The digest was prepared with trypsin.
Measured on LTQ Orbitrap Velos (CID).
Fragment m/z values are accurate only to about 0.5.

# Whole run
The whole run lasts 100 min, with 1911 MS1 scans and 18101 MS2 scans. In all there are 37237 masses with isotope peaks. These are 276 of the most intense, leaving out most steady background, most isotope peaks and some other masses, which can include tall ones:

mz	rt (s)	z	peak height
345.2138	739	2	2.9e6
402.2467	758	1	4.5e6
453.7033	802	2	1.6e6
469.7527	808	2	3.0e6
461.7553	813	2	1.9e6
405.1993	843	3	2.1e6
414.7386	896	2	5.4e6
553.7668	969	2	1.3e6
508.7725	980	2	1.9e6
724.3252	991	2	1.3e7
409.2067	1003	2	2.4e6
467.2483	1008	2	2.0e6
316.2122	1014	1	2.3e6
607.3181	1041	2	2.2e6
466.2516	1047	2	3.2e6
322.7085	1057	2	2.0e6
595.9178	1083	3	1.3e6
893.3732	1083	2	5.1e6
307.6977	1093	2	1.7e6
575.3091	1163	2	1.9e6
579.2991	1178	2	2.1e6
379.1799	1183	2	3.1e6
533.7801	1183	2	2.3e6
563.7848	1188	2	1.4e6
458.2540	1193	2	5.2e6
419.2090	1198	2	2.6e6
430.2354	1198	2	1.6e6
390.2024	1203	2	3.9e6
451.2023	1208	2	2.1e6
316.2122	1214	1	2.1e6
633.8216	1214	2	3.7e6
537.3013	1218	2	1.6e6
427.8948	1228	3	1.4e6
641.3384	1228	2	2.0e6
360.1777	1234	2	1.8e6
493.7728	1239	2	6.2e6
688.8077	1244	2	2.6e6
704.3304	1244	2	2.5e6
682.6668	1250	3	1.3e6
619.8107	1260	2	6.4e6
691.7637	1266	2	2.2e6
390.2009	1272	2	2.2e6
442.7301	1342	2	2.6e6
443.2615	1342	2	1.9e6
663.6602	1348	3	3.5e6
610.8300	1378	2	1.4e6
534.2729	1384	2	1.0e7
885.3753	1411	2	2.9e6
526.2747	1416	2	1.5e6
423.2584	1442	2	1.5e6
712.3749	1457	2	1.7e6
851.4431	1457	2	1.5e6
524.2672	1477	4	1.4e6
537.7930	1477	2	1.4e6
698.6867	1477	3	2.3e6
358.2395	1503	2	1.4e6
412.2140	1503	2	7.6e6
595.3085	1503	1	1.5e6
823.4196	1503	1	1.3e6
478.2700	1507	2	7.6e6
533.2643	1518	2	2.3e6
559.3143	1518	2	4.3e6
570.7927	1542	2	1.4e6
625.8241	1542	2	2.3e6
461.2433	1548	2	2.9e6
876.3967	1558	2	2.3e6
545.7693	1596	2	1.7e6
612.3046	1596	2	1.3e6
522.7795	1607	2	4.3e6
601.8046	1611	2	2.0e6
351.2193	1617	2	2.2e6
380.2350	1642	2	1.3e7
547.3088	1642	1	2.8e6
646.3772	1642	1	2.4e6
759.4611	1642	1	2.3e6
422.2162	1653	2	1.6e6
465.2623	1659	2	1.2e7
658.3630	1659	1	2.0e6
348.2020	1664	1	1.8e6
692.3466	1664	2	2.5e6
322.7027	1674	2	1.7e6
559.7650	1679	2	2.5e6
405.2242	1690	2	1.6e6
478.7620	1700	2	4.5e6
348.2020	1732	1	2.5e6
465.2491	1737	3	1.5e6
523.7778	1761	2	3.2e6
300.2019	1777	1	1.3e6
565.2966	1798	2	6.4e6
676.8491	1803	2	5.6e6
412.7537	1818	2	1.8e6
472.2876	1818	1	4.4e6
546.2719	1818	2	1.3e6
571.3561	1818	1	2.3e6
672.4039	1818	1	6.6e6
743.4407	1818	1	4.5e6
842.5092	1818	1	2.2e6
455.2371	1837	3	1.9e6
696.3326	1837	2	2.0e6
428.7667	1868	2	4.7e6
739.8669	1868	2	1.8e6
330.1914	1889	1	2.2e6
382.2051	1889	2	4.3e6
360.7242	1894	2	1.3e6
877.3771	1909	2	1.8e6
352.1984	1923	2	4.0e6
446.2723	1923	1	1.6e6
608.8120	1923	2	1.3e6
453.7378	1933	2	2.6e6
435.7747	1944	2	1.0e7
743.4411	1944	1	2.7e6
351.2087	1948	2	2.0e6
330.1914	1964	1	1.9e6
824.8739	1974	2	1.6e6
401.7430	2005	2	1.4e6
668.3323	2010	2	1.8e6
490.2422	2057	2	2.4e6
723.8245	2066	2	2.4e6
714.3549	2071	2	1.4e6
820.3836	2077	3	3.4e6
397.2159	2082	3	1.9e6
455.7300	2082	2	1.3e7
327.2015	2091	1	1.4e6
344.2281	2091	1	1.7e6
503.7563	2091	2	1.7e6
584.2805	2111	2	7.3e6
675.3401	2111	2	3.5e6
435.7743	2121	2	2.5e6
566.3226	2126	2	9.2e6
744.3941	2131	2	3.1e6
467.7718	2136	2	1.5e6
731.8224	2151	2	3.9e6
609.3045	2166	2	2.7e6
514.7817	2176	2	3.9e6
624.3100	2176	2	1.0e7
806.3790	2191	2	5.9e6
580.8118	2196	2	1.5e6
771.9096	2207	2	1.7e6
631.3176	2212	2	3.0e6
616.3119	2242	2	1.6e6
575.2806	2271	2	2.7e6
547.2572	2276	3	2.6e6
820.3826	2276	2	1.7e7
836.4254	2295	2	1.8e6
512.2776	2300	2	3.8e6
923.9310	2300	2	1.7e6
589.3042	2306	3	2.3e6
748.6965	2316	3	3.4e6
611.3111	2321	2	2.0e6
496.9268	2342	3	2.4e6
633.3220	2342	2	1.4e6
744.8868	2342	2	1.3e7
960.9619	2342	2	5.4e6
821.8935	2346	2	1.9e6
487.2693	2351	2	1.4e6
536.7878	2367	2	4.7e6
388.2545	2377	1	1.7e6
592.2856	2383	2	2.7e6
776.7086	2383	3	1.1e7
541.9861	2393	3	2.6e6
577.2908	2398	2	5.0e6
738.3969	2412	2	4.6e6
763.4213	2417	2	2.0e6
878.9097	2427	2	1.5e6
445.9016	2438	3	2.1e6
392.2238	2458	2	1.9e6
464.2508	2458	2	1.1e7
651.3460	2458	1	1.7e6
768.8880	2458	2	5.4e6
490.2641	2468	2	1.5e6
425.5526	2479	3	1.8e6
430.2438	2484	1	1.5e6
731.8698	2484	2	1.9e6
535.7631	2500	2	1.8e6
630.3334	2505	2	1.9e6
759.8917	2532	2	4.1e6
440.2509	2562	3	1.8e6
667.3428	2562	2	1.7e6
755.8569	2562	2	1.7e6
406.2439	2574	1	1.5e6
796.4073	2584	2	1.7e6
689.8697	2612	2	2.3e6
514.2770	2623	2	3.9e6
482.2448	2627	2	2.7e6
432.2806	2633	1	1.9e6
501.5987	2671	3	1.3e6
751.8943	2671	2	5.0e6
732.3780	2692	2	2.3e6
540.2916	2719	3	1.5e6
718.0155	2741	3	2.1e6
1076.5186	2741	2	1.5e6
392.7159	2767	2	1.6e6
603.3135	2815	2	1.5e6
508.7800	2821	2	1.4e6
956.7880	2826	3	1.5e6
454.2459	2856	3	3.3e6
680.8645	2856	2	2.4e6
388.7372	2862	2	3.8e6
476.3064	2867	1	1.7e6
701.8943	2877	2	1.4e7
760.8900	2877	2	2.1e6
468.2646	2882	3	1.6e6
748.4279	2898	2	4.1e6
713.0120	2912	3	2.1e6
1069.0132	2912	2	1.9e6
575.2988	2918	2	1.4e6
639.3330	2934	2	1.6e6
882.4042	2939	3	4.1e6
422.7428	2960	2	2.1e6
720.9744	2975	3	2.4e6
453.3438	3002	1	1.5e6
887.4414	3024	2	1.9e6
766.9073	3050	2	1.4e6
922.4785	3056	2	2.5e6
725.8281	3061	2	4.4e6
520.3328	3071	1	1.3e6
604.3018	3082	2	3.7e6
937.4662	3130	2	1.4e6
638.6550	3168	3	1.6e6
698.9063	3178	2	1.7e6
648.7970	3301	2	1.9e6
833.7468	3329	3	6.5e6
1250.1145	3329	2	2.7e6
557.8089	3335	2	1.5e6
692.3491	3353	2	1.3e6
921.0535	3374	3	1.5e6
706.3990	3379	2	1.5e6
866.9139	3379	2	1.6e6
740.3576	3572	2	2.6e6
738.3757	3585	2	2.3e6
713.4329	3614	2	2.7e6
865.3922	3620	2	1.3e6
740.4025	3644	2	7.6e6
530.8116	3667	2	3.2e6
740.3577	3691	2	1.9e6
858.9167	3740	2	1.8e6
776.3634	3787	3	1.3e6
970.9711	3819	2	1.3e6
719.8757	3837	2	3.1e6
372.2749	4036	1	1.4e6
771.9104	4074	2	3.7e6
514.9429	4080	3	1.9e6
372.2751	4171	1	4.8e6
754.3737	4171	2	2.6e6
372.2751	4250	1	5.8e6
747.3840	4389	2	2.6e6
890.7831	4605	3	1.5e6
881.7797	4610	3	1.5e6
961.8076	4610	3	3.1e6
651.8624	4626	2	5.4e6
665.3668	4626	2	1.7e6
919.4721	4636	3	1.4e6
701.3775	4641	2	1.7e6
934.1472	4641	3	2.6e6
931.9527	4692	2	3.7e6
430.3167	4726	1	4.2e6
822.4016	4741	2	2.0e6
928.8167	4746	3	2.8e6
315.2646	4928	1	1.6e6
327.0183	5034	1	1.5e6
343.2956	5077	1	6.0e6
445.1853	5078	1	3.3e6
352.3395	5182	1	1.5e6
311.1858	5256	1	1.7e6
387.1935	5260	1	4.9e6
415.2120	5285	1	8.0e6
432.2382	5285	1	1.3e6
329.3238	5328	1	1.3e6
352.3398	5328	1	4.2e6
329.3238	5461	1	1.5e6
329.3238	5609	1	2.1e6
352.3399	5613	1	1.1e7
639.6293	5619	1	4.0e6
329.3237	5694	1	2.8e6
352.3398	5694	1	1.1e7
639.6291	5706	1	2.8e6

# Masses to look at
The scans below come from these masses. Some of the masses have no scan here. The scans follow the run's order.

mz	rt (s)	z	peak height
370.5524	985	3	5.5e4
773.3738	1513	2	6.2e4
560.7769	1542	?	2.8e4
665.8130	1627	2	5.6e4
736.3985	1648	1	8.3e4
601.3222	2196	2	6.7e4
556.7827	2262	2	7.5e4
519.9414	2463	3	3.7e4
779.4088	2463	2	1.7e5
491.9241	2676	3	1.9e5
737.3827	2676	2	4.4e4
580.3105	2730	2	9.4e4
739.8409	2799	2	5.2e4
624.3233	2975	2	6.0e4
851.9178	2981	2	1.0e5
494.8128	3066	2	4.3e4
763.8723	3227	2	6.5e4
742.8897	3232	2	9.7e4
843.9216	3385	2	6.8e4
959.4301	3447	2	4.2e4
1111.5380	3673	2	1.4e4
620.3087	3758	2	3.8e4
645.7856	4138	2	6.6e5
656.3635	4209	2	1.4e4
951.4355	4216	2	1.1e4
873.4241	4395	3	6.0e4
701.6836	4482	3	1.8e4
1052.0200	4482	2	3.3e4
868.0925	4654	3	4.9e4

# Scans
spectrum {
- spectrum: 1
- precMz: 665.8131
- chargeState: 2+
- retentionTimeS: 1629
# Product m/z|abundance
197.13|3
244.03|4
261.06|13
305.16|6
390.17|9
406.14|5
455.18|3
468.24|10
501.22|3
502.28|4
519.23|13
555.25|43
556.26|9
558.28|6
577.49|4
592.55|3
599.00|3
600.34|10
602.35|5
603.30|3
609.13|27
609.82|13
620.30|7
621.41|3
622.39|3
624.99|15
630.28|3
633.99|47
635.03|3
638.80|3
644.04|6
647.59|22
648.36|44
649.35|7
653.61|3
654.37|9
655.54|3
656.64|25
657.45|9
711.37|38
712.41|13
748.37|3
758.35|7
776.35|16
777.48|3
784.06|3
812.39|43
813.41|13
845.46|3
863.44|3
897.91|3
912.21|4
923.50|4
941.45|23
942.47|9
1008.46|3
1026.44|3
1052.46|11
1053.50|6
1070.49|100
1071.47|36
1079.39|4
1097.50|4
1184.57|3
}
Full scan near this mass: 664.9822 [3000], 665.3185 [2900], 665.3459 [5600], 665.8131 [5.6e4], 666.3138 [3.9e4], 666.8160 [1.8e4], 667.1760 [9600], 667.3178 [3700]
Proposed peptide: LM[+15.9949]EETGVSYASK, 99%
Labelled peaks: 261.06 b2; 305.16 y3; 390.17 b3; 468.24 y4; 501.22 b4-18; 519.23 b4; 555.25 y5; 556.26 y5 isotope; 600.34 y11-18^2; 602.35 b5-18; 609.13 y11^2; 620.30 b5; 621.41 b5 isotope; 654.37 y6; 655.54 y6 isotope; 656.64 prec-18^2; 711.37 y7; 712.41 y7 isotope; 748.37 a7; 758.35 b7-18; 776.35 b7; 777.48 b7 isotope; 812.39 y8; 813.41 y8 isotope; 845.46 b8-18; 863.44 b8; 923.50 y9-18; 941.45 y9; 942.47 y9 isotope; 1008.46 b9-18; 1026.44 b9; 1052.46 y10-18; 1070.49 y10; 1071.47 y10 isotope; 1079.39 b10-18; 1097.50 b10; 1184.57 b11

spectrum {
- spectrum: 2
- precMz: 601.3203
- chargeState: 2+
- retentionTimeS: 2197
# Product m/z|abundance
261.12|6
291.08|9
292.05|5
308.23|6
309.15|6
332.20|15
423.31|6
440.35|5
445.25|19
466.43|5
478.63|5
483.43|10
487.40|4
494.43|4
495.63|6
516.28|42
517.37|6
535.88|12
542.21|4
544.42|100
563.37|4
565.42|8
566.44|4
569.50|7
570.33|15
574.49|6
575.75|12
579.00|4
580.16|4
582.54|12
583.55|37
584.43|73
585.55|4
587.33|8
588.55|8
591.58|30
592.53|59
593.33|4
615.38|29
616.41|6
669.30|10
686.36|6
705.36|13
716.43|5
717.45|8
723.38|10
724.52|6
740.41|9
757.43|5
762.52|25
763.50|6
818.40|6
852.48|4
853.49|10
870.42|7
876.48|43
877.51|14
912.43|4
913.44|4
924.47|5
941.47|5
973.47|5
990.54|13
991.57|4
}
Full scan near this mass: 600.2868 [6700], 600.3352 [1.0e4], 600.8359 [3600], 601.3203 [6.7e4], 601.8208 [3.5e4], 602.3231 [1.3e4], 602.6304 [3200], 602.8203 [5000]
Proposed peptide: NPNNFVALANK, 99%
Labelled peaks: 261.12 y2; 309.15 b3-17; 332.20 y3; 445.25 y4; 516.28 y5; 517.37 y5 isotope; 544.42 y10^2; 587.33 b5; 592.53 prec-18^2; 615.38 y6; 616.41 y6 isotope; 669.30 b6-17; 686.36 b6; 740.41 b7-17; 757.43 b7; 762.52 y7; 763.50 y7 isotope; 852.48 b8-18; 853.49 b8-17; 870.42 b8; 876.48 y8; 877.51 y8 isotope; 924.47 b9-17; 941.47 b9; 973.47 y9-17; 990.54 y9; 991.57 y9 isotope

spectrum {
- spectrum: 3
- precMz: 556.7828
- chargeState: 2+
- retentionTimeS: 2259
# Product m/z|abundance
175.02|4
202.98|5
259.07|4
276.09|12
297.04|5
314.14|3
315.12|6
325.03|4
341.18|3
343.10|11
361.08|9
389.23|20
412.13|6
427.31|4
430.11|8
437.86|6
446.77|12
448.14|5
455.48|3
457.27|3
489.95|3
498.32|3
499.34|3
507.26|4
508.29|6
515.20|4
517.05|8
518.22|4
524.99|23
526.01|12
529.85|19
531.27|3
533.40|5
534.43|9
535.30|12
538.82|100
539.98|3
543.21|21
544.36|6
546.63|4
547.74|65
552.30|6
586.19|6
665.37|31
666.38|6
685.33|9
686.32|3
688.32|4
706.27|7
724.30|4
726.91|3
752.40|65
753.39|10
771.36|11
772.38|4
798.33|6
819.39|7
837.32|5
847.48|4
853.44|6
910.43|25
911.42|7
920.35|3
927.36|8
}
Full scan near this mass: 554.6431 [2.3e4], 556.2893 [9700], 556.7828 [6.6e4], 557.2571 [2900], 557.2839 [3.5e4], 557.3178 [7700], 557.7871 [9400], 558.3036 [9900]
Proposed peptide: SDGTSIYLTR, 99%
Labelled peaks: 202.98 b2; 259.07 y2-17; 276.09 y2; 343.10 b4-18; 361.08 b4; 389.23 y3; 430.11 b5-18; 446.77 y8-18^2; 448.14 b5; 535.30 y4-17; 543.21 b6-18; 544.36 b6-18 isotope; 547.74 prec-18^2; 552.30 y4; 665.37 y5; 666.38 y5 isotope; 706.27 b7-18; 724.30 b7; 752.40 y6; 753.39 y6 isotope; 819.39 b8-18; 837.32 b8; 853.44 y7; 910.43 y8; 911.42 y8 isotope; 920.35 b9-18

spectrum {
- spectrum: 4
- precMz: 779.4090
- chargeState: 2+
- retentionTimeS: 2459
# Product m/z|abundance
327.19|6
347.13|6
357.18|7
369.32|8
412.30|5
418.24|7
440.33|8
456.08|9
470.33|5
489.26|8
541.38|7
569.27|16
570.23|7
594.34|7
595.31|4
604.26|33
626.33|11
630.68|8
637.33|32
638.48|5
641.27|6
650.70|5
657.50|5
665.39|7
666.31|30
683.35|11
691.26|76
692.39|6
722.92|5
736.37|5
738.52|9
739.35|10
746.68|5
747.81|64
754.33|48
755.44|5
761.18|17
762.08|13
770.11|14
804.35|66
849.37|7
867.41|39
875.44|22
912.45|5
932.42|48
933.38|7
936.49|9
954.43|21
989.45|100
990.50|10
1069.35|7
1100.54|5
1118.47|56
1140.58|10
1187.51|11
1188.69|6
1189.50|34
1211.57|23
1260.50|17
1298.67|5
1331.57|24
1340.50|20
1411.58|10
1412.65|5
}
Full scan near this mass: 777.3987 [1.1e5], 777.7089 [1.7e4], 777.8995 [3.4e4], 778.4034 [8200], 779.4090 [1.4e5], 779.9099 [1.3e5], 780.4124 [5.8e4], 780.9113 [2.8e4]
Proposed peptide: IIAAAEGGALSDAAEAK, 99%
Labelled peaks: 347.13 y3; 369.32 b4; 412.30 a5; 418.24 y4; 440.33 b5; 489.26 y5; 541.38 a6; 569.27 b6; 570.23 b6 isotope; 604.26 y6; 626.33 b7; 630.68 y14^2; 665.39 b8-18; 666.31 y15^2 or b8-17; 683.35 b8; 691.26 y7; 692.39 y7 isotope; 722.92 y16^2; 736.37 b9-18; 754.33 b9; 755.44 b9 isotope; 770.11 prec-18^2; 804.35 y8; 849.37 b10-18; 867.41 b10; 875.44 y9; 932.42 y10; 933.38 y10 isotope; 936.49 b11-18; 954.43 b11; 989.45 y11; 990.50 y11 isotope; 1069.35 b12; 1100.54 y12-18; 1118.47 y12; 1140.58 b13; 1189.50 y13; 1211.57 b14; 1260.50 y14; 1331.57 y15; 1340.50 b15; 1411.58 b16; 1412.65 b16 isotope

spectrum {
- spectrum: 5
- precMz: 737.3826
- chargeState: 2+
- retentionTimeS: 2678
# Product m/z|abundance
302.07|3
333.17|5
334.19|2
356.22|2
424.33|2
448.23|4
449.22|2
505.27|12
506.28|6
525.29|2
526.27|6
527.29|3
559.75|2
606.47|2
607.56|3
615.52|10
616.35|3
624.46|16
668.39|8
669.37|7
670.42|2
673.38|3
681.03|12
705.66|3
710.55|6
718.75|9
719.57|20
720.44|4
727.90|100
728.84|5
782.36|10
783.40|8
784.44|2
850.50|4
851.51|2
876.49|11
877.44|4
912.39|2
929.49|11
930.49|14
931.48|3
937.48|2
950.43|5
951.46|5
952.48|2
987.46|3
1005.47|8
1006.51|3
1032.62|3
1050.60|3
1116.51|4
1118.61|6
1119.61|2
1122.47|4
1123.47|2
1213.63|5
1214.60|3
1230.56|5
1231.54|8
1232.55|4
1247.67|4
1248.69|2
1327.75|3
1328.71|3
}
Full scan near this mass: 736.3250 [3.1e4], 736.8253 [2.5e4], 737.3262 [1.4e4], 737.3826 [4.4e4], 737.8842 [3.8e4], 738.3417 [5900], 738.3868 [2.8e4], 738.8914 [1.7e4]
Proposed peptide: ILELEHDSLYNK, 99%
Labelled peaks: 356.22 b3; 424.33 y3; 606.47 y5-18; 615.52 y10-18^2; 624.46 y5 or y10^2; 681.03 y11^2; 727.90 prec-18^2; 850.50 b7; 851.51 b7 isotope; 876.49 y7; 877.44 y7 isotope; 937.48 b8; 987.46 y8-18; 1005.47 y8; 1006.51 y8 isotope; 1032.62 b9-18; 1050.60 b9; 1118.61 y9; 1119.61 y9 isotope; 1213.63 b10; 1214.60 b10 isotope; 1230.56 y10-17; 1247.67 y10; 1248.69 y10 isotope; 1327.75 b11; 1328.71 b11 isotope

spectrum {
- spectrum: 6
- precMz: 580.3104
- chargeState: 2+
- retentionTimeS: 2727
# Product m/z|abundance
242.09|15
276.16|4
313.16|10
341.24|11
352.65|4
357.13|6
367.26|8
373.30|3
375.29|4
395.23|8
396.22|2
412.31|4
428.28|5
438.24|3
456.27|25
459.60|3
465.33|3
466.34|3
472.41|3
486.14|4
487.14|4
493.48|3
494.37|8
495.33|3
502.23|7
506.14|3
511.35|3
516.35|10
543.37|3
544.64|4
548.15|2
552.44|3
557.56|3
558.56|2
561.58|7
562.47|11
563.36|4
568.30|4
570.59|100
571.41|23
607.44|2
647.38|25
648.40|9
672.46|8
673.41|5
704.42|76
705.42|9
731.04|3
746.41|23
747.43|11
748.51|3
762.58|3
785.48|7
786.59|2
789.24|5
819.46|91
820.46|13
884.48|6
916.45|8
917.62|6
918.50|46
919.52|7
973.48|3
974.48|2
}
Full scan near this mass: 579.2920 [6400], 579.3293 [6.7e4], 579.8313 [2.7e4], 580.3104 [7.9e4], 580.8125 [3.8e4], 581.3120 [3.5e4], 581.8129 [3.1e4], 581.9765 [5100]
Proposed peptide: AGIVDPTMVTR, 99%
Labelled peaks: 242.09 b3; 276.16 y2; 313.16 a4; 341.24 b4; 375.29 y3; 428.28 a5; 438.24 b5-18; 456.27 b5; 516.35 y9^2; 607.44 y5; 704.42 y6; 705.42 y6 isotope; 785.48 b8; 786.59 b8 isotope; 819.46 y7; 820.46 y7 isotope; 884.48 b9; 918.50 y8; 919.52 y8 isotope

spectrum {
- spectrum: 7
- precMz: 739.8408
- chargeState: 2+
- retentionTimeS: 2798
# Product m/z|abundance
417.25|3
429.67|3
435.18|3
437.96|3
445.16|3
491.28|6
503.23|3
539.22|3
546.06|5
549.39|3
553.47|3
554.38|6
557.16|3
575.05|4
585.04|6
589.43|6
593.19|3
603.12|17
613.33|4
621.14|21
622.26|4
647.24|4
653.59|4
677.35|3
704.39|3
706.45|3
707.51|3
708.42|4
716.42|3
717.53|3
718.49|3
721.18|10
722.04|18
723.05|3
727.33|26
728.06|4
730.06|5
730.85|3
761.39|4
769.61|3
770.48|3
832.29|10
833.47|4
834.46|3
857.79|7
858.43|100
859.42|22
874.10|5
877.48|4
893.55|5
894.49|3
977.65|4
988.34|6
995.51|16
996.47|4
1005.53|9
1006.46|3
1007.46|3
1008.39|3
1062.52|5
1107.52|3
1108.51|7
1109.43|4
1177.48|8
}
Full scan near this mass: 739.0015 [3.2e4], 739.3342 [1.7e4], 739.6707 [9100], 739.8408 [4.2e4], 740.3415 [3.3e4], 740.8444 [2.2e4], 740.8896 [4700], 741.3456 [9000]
Proposed peptide: DGEN[+0.9840]GFPGNVTATAK, 99%
Labelled peaks: 491.28 y5; 593.19 a6; 603.12 b6-18; 621.14 b6; 622.26 b6 isotope; 704.39 y7; 761.39 y8; 858.43 y9; 859.42 y9 isotope; 988.34 b10; 1005.53 y10; 1006.46 y10 isotope; 1062.52 y11; 1177.48 y12

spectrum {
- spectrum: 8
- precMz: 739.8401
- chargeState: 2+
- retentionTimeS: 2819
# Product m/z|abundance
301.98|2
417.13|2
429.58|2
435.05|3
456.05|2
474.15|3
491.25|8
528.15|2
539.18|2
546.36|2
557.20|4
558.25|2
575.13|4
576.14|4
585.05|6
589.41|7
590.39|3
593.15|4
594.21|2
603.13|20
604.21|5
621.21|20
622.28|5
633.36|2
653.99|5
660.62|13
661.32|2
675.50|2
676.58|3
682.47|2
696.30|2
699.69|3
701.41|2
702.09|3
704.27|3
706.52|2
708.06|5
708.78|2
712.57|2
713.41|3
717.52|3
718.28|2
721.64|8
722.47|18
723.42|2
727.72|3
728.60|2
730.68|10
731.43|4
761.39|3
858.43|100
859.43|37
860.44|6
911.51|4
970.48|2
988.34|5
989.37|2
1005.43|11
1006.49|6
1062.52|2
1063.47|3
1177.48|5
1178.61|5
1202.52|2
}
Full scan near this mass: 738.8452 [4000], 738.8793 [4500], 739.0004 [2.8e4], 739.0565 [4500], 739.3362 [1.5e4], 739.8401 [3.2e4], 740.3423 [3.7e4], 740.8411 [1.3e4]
Same precursor as scan 7 and at about the same time. Recurring here: scan 7's b10, y5, y7, y8, y9, y10, y11 and y12.
Proposed peptide: DGEN[+0.9840]GFPGNVTATAK, 99%
Labelled peaks: 301.98 b3; 417.13 b4; 456.05 b5-18; 474.15 b5; 491.25 y5; 593.15 a6; 603.13 b6-18; 621.21 b6; 622.28 b6 isotope; 704.27 y7; 730.68 prec-18^2; 761.39 y8; 858.43 y9; 859.43 y9 isotope; 988.34 b10; 989.37 b10 isotope; 1005.43 y10; 1006.49 y10 isotope; 1062.52 y11; 1177.48 y12; 1178.61 y12 isotope

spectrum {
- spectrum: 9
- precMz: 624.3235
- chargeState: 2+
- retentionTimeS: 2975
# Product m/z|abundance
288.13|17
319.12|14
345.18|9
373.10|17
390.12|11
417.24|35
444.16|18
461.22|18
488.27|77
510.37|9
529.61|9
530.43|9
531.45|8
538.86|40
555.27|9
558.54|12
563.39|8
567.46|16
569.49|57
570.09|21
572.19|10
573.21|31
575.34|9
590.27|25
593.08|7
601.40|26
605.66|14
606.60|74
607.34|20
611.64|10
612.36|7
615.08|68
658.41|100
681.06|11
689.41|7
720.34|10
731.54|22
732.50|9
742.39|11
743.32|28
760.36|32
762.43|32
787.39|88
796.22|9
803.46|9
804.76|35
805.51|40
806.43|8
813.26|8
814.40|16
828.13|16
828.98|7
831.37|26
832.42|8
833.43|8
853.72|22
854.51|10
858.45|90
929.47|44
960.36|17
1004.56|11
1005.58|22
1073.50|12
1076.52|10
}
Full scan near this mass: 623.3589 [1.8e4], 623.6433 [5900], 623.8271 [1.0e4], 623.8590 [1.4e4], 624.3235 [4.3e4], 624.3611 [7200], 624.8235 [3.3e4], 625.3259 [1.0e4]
Proposed peptide: GNFAAEGIAELR, 99%
Labelled peaks: 288.13 y2; 319.12 b3; 373.10 b4-17; 390.12 b4; 417.24 y3; 444.16 b5-17; 461.22 b5; 488.27 y4; 538.86 y10^2; 572.19 b6-18; 573.21 b6-17; 590.27 b6; 601.40 y5; 615.08 prec-18^2; 658.41 y6; 742.39 b8-18; 743.32 b8-17; 760.36 b8; 787.39 y7; 813.26 b9-18; 814.40 b9-17; 831.37 b9; 832.42 b9 isotope; 858.45 y8; 929.47 y9; 960.36 b10; 1073.50 b11; 1076.52 y10

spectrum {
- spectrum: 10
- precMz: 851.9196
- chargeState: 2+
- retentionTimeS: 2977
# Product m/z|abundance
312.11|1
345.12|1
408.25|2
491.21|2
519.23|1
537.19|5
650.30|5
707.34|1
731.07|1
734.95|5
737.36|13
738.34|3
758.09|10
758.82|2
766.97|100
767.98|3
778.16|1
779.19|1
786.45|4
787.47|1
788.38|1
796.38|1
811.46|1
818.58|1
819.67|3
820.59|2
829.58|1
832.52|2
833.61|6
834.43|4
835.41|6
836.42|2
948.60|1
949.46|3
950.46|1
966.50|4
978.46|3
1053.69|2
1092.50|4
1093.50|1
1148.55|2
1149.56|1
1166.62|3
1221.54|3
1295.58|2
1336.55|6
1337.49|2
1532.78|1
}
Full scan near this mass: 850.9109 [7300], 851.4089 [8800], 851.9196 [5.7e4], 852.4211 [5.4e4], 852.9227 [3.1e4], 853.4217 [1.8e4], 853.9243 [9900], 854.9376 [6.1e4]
Proposed peptide: GLPVDENQLSLEM[+15.9949]NK, 99%
Labelled peaks: 408.25 y3; 537.19 y4; 650.30 y5; 707.34 b7-18; 737.36 y6; 738.34 y6 isotope; 758.09 y13-18^2; 766.97 y13^2; 835.41 b8-18; 949.46 b9-17; 950.46 b9-17 isotope; 966.50 b9; 978.46 y8; 1092.50 y9; 1093.50 y9 isotope; 1148.55 b11-18; 1166.62 b11; 1221.54 y10; 1295.58 b12; 1336.55 y11; 1337.49 y11 isotope

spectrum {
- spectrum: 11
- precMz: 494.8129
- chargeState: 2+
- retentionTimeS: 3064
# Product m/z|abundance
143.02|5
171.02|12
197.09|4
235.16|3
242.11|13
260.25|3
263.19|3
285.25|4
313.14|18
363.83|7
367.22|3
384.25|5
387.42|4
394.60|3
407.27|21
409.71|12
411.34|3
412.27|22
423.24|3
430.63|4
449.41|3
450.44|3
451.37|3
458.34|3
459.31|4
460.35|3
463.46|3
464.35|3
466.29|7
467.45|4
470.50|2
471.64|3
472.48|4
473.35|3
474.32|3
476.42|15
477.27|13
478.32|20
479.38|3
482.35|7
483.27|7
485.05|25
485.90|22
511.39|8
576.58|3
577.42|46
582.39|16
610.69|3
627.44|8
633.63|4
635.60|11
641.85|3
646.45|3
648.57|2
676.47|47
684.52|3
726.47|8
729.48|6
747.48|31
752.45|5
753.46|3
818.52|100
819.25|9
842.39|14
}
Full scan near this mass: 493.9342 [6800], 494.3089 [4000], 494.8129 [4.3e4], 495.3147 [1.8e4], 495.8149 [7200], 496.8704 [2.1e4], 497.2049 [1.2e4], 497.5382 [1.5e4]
Proposed peptide: AVAAVVAFIK, 99%
Labelled peaks: 143.02 a2; 171.02 b2; 242.11 b3; 260.25 y2; 285.25 a4; 313.14 b4; 384.25 a5; 407.27 y3; 409.71 y8^2; 412.27 b5; 459.31 y9^2; 478.32 y4; 479.38 y4 isotope; 511.39 b6; 577.42 y5; 582.39 b7; 676.47 y6; 729.48 b8; 747.48 y7; 818.52 y8; 842.39 b9

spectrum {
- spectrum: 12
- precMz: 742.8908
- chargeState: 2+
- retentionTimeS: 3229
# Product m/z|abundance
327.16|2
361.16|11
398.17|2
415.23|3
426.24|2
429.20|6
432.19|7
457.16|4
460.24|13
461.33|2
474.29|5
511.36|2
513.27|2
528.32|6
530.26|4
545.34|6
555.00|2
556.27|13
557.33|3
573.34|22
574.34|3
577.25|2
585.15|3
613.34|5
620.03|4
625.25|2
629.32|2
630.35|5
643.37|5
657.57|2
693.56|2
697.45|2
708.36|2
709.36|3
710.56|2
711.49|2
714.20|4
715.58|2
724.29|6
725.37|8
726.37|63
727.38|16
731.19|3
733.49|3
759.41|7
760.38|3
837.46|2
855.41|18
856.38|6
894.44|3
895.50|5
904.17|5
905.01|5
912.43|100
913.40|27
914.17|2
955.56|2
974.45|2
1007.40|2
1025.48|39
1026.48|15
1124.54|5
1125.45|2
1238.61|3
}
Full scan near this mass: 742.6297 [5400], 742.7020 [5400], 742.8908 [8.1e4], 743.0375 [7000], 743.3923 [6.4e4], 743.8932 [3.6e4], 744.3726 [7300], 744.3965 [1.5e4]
Proposed peptide: VFNVLGEPVDNGPK, 99%
Labelled peaks: 361.16 b3; 415.23 y4; 432.19 a4; 460.24 b4; 461.33 b4 isotope; 530.26 y5; 545.34 a5; 556.27 b5-17; 557.33 b5-17 isotope; 573.34 b5; 574.34 b5 isotope; 613.34 b6-17; 629.32 y6; 630.35 b6; 708.36 y7-18; 709.36 y7-17; 710.56 y7-17 isotope; 726.37 y7; 727.38 y7 isotope; 759.41 b7; 760.38 b7 isotope; 855.41 y8; 894.44 y9-18; 912.43 y9; 913.40 y9 isotope; 955.56 b9; 1025.48 y10; 1026.48 y10 isotope; 1124.54 y11; 1125.45 y11 isotope; 1238.61 y12

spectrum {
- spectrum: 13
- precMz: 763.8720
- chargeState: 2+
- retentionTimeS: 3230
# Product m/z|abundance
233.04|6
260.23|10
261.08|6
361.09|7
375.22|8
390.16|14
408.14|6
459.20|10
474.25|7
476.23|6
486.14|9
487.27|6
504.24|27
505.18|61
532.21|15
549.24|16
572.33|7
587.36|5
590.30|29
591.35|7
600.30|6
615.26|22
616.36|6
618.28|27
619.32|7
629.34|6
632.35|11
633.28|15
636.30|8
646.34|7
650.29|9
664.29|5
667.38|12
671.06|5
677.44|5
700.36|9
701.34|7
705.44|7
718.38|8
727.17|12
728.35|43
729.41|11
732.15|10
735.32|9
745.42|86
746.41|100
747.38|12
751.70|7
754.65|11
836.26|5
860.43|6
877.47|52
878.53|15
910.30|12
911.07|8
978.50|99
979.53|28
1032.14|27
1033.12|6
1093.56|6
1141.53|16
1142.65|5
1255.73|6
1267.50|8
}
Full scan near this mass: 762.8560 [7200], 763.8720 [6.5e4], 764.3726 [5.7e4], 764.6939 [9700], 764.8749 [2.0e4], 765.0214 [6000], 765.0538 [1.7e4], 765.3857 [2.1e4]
Proposed peptide: VGDNYTIPYEDLK, 98%
Labelled peaks: 260.23 y2; 375.22 y3; 504.24 y4; 532.21 b5-17; 549.24 b5; 632.35 b6-18; 633.28 b6-17; 650.29 b6; 667.38 y5; 735.32 a7; 745.42 b7-18; 746.41 b7-17 or y6-18; 877.47 y7; 878.53 y7 isotope; 978.50 y8; 979.53 y8 isotope; 1141.53 y9; 1142.65 y9 isotope; 1255.73 y10; 1267.50 b11

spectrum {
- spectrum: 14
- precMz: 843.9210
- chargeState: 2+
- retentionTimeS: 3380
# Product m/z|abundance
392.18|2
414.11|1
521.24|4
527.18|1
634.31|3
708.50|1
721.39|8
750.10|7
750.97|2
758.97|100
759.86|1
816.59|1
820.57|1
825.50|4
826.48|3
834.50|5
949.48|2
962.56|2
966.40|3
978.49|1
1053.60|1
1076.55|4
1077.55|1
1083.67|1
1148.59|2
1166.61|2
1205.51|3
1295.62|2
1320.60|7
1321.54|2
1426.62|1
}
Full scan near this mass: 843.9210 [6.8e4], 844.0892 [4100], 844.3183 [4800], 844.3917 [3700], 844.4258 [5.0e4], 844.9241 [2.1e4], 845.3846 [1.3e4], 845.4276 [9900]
Against scan 10, the neutral mass is about 16.00 Da lighter. Shared peaks include scan 10's b9, b11 and b12. Shifted by that mass: that scan's y3 to 392.18, y4 to 521.24, y5 to 634.31, y6 to 721.39, y8 to 962.56.
Proposed peptide: GLPVDENQLSLEMNK, 99%
Labelled peaks: 392.18 y3; 521.24 y4; 634.31 y5; 721.39 y6; 750.10 y13-18^2; 758.97 y13^2; 825.50 a8; 834.50 y7; 949.48 b9-17; 962.56 y8; 966.40 b9; 1053.60 b10; 1076.55 y9; 1077.55 y9 isotope; 1148.59 b11-18; 1166.61 b11; 1205.51 y10; 1295.62 b12; 1320.60 y11; 1321.54 y11 isotope

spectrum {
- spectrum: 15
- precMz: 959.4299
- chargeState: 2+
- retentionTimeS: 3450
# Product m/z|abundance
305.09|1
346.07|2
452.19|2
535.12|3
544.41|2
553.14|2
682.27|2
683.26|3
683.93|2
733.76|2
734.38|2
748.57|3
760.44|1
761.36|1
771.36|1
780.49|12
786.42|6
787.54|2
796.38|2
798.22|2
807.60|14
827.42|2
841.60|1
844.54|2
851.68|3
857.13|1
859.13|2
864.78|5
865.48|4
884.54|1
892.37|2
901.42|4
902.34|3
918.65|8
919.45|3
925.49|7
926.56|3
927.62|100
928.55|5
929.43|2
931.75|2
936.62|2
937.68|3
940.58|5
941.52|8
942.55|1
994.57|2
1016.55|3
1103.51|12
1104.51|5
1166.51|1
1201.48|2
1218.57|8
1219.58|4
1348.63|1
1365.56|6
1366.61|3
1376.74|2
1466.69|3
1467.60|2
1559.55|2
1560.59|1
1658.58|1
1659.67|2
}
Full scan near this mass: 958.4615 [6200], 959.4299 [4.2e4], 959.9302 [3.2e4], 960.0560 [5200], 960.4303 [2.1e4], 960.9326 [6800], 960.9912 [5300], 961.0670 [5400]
Proposed peptide: [+42.0106]-M[+15.9949]DFTFDSDDNKNAVIK, 99%
Labelled peaks: 535.12 b4-18; 544.41 y5; 553.14 b4; 733.76 y13^2; 780.49 b13^2; 786.42 y7; 787.54 y7 isotope; 807.60 y14^2; 864.78 y15^2; 901.42 y8; 1016.55 y9; 1103.51 y10; 1104.51 y10 isotope; 1201.48 y11-17; 1218.57 y11; 1219.58 y11 isotope; 1365.56 y12; 1366.61 y12 isotope; 1466.69 y13; 1467.60 y13 isotope; 1559.55 b13; 1560.59 b13 isotope; 1658.58 b14

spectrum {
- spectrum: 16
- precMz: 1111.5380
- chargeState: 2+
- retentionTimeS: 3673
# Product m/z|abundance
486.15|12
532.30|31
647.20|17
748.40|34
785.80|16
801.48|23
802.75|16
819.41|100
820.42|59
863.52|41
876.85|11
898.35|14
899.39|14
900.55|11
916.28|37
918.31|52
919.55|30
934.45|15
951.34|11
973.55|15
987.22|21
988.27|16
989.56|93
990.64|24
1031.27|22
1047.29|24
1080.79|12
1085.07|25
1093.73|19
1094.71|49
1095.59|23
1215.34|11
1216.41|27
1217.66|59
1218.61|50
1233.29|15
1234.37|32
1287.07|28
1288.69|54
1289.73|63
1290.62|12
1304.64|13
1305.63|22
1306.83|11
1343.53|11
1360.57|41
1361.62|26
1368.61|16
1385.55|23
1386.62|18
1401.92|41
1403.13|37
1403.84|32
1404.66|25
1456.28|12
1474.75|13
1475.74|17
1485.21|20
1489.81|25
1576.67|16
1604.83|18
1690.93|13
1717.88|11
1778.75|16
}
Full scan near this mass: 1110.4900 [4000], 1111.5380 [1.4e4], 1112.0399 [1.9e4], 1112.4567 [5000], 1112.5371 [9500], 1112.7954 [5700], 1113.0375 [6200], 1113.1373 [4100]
Proposed peptide: SGETEDTTIADIAVATN[+0.9840]SGQIK, 85%; alternatively something else, 15%
Labelled peaks: 486.15 b5-18; 532.30 y5; 647.20 y6; 748.40 y7; 801.48 y8-18; 819.41 y8; 820.42 y8 isotope; 918.31 y9; 934.45 b9; 989.56 y10; 990.64 y10 isotope; 1217.66 y12; 1218.61 y12 isotope; 1288.69 y13; 1304.64 b13; 1401.92 y14; 1474.75 b15; 1690.93 b17

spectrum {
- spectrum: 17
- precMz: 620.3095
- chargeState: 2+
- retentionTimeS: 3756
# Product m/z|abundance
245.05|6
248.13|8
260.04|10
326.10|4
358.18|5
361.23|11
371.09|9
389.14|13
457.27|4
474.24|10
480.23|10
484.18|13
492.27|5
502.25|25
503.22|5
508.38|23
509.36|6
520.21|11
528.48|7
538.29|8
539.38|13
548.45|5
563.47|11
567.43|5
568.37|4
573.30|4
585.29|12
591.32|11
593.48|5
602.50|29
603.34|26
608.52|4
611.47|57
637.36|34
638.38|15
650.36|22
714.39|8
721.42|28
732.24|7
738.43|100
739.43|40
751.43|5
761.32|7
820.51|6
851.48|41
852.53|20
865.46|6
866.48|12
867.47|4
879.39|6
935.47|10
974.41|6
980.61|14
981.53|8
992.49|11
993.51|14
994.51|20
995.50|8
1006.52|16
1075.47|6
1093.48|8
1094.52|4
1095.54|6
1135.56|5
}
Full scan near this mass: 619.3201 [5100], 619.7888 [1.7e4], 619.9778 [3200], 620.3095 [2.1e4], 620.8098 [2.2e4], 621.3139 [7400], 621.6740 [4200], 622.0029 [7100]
Proposed peptide: SGDELTEFLTK, 99%
Labelled peaks: 248.13 y2; 260.04 b3; 361.23 y3; 371.09 b4-18; 389.14 b4; 474.24 a5; 484.18 b5-18; 502.25 b5; 503.22 b5 isotope; 508.38 y4; 509.36 y4 isotope; 548.45 y9^2; 585.29 b6-18; 603.34 b6; 611.47 prec-18^2; 637.36 y5; 638.38 y5 isotope; 714.39 b7-18; 721.42 y6-17; 732.24 b7; 738.43 y6; 739.43 y6 isotope; 851.48 y7; 852.53 y7 isotope; 879.39 b8; 974.41 b9-18; 980.61 y8; 981.53 y8 isotope; 992.49 b9; 1075.47 b10-18; 1093.48 b10; 1094.52 b10 isotope; 1095.54 y9; 1135.56 y10-17

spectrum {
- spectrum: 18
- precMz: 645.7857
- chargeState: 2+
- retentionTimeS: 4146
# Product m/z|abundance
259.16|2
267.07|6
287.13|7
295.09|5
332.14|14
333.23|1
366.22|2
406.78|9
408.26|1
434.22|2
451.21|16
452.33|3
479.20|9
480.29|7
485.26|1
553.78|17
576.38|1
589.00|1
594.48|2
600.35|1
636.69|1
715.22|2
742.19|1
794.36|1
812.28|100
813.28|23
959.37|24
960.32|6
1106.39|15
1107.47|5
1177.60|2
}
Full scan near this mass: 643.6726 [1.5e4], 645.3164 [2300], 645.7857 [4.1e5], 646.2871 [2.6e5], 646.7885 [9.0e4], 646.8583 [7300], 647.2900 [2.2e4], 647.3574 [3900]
Proposed peptide: LAFFPDDVDHD, 99%
Labelled peaks: 332.14 b3; 406.78 y7^2; 451.21 a4; 479.20 b4; 485.26 y4; 553.78 y9^2; 576.38 b5; 812.28 y7; 813.28 y7 isotope; 959.37 y8; 960.32 y8 isotope; 1106.39 y9; 1107.47 y9 isotope

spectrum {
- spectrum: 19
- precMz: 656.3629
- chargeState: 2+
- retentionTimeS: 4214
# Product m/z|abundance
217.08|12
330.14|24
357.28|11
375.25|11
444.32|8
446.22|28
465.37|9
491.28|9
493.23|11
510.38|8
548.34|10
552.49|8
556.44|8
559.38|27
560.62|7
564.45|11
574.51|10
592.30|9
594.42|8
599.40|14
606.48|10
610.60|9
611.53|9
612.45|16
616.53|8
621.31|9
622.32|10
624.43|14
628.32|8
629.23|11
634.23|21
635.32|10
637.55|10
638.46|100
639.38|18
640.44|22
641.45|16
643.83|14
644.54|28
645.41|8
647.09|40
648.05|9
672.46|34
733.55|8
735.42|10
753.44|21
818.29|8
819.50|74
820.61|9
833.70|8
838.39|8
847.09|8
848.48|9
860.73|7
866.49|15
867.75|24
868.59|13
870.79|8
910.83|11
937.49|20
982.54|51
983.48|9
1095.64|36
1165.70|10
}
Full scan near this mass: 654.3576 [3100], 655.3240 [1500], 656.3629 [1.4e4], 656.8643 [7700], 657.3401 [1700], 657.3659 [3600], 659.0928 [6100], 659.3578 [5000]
Proposed peptide: SELYFIIAEVK, 99%
Labelled peaks: 217.08 b2; 330.14 b3; 375.25 y3; 446.22 y4; 493.23 b4; 548.34 y9^2; 559.38 y5; 622.32 b5-18; 640.44 b5; 647.09 prec-18^2; 672.46 y6; 735.42 b6-18; 753.44 b6; 819.50 y7; 820.61 y7 isotope; 838.39 a7; 848.48 b7-18; 866.49 b7; 937.49 b8; 982.54 y8; 983.48 y8 isotope; 1095.64 y9; 1165.70 b10

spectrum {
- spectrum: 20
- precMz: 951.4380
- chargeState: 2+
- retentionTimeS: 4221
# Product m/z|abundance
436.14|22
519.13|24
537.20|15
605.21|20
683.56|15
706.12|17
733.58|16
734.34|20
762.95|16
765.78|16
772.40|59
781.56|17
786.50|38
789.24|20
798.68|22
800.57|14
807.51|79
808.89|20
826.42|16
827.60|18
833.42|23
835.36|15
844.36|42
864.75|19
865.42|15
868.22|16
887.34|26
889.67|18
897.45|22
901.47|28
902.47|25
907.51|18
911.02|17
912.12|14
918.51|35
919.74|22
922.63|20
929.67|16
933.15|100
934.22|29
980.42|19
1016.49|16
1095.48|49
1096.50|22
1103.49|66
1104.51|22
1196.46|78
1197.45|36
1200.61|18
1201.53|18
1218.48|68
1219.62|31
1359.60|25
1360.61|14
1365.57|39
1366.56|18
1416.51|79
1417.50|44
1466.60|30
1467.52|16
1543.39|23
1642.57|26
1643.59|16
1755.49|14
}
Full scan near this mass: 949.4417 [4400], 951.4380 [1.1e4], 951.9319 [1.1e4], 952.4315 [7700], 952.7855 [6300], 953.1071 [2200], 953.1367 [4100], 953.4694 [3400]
Relative to scan 15, this peptide measures about 15.98 Da lighter. The peaks in common include that scan's y8, y9, y10, y11, y12, y13, y14^2 and y15^2. Shifted by that mass, divided by the ion's charge: that scan's b4 to 537.20, b13 to 1543.39, b13^2 to 772.40, b14 to 1642.57.
Proposed peptide: [+42.0106]-MDFTFDSDDNKNAVIK, 90%
Labelled peaks: 436.14 b3; 519.13 b4-18; 537.20 b4; 772.40 b13^2; 786.50 y7; 807.51 y14^2; 864.75 y15^2; 868.22 b7-18; 901.47 y8; 1016.49 y9; 1103.49 y10; 1104.51 y10 isotope; 1218.48 y11; 1219.62 y11 isotope; 1365.57 y12; 1366.56 y12 isotope; 1466.60 y13; 1467.52 y13 isotope; 1543.39 b13; 1642.57 b14; 1643.59 b14 isotope

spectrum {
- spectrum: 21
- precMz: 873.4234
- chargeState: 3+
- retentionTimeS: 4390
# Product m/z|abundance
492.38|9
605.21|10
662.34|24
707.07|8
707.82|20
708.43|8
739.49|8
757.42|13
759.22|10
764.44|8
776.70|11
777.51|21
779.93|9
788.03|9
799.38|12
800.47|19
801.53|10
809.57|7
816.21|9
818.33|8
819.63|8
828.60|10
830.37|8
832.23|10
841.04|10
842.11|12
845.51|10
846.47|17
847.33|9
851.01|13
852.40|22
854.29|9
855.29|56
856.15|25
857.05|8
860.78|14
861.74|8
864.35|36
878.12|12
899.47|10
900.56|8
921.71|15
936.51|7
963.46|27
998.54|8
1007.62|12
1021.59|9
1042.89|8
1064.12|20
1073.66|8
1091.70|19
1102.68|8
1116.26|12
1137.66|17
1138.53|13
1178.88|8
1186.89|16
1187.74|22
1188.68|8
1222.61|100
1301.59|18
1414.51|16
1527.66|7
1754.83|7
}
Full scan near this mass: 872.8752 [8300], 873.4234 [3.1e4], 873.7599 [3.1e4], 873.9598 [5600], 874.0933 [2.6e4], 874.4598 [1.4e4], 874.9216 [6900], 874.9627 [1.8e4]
Proposed peptide: IESQEGIDNADEILQVSDGLM[+15.9949]VAR, 90%
Labelled peaks: 492.38 y4; 605.21 y5; 662.34 y6; 707.82 b13^2; 739.49 b7-18; 757.42 b7; 764.44 b14^2; 777.51 y7; 819.63 b15-18^2; 828.60 b15^2; 846.47 y8-18; 847.33 y8-18 isotope; 855.29 b8-17; 856.15 b8-17 isotope; 864.35 y8; 878.12 b16^2; 921.71 b17^2; 963.46 y9; 998.54 b19-18^2; 1007.62 b19^2 or y19-18^2; 1064.12 b20^2; 1073.66 y10-18; 1091.70 y10; 1137.66 b21^2; 1222.61 b23^2; 1301.59 b12; 1414.51 b13; 1527.66 b14; 1754.83 b16

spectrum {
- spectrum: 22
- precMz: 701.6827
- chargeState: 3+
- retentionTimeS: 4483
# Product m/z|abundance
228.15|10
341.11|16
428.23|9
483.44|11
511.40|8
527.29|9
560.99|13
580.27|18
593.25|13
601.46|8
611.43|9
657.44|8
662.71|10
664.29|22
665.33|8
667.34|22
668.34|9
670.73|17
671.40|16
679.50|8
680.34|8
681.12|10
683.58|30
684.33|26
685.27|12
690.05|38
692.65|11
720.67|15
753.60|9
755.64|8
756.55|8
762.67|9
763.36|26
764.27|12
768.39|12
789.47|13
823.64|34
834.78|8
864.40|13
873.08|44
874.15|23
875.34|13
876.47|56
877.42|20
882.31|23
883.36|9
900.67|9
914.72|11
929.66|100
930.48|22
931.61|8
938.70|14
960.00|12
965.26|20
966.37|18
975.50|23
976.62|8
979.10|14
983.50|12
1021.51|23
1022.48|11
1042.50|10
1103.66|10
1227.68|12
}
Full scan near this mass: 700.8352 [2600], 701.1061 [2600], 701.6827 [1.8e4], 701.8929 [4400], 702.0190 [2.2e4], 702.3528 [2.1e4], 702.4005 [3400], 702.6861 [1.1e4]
Proposed peptide: VQLVGDDFFVTNTSYLER, 99%
Labelled peaks: 228.15 b2; 341.11 b3; 511.40 b9^2; 560.99 b10^2; 580.27 y4; 611.43 b11^2; 667.34 y5; 762.67 b14^2; 768.39 y6; 834.78 b15-18^2; 864.40 y7-18; 873.08 y15-18^2; 882.31 y7; 883.36 y7 isotope; 900.67 b16^2; 929.66 y16-18^2; 938.70 y16^2; 965.26 b17^2 or y8-18; 983.50 y8; 1021.51 b9; 1022.48 b9 isotope

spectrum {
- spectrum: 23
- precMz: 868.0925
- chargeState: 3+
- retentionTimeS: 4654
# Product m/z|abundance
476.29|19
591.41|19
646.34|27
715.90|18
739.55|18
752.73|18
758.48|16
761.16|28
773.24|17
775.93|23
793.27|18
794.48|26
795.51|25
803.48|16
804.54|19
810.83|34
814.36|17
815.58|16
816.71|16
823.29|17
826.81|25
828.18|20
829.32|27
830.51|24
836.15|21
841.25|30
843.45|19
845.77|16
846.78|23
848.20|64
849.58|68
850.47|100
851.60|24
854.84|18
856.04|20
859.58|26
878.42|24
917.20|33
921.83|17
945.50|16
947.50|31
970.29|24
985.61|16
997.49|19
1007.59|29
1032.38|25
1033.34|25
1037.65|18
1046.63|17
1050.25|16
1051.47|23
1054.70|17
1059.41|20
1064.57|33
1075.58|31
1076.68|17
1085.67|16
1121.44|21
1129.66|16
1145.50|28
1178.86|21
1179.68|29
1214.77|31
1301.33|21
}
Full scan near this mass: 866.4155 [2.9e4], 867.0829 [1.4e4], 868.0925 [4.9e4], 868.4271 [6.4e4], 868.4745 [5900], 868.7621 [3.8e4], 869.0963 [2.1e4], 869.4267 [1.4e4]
Compared with scan 21, the neutral mass is about 15.99 Da lighter. Moved by the same mass, divided by the ion's charge: that scan's b21^2 to 1129.66, b23^2 to 1214.77, y4 to 476.29, y6 to 646.34, y8 to 848.20.
Proposed peptide: IESQEGIDNADEILQVSDGLMVAR, 90%
Labelled peaks: 476.29 y4; 646.34 y6; 715.90 y13^2; 848.20 y8; 947.50 y9; 1007.59 b19^2; 1075.58 y10; 1076.68 y10 isotope; 1129.66 b21^2; 1214.77 b23^2

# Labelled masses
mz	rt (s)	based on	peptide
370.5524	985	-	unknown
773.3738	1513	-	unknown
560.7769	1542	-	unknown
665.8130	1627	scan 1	LM[+15.9949]EETGVSYASK
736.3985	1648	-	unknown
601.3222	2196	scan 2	NPNNFVALANK
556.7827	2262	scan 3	SDGTSIYLTR
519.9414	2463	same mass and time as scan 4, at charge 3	IIAAAEGGALSDAAEAK
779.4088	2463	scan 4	IIAAAEGGALSDAAEAK
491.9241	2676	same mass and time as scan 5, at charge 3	ILELEHDSLYNK
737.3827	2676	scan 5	ILELEHDSLYNK
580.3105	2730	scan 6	AGIVDPTMVTR
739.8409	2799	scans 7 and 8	DGEN[+0.9840]GFPGNVTATAK
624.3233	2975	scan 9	GNFAAEGIAELR
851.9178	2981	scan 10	GLPVDENQLSLEM[+15.9949]NK
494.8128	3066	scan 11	AVAAVVAFIK
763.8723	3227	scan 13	VGDNYTIPYEDLK
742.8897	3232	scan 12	VFNVLGEPVDNGPK
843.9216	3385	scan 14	GLPVDENQLSLEMNK
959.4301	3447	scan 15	[+42.0106]-M[+15.9949]DFTFDSDDNKNAVIK
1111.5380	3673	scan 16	SGETEDTTIADIAVATN[+0.9840]SGQIK
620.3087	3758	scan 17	SGDELTEFLTK
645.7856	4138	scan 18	LAFFPDDVDHD
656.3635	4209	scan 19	SELYFIIAEVK
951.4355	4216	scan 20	[+42.0106]-MDFTFDSDDNKNAVIK
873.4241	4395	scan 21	IESQEGIDNADEILQVSDGLM[+15.9949]VAR
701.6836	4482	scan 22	VQLVGDDFFVTNTSYLER
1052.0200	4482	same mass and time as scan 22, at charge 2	VQLVGDDFFVTNTSYLER
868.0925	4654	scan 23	IESQEGIDNADEILQVSDGLMVAR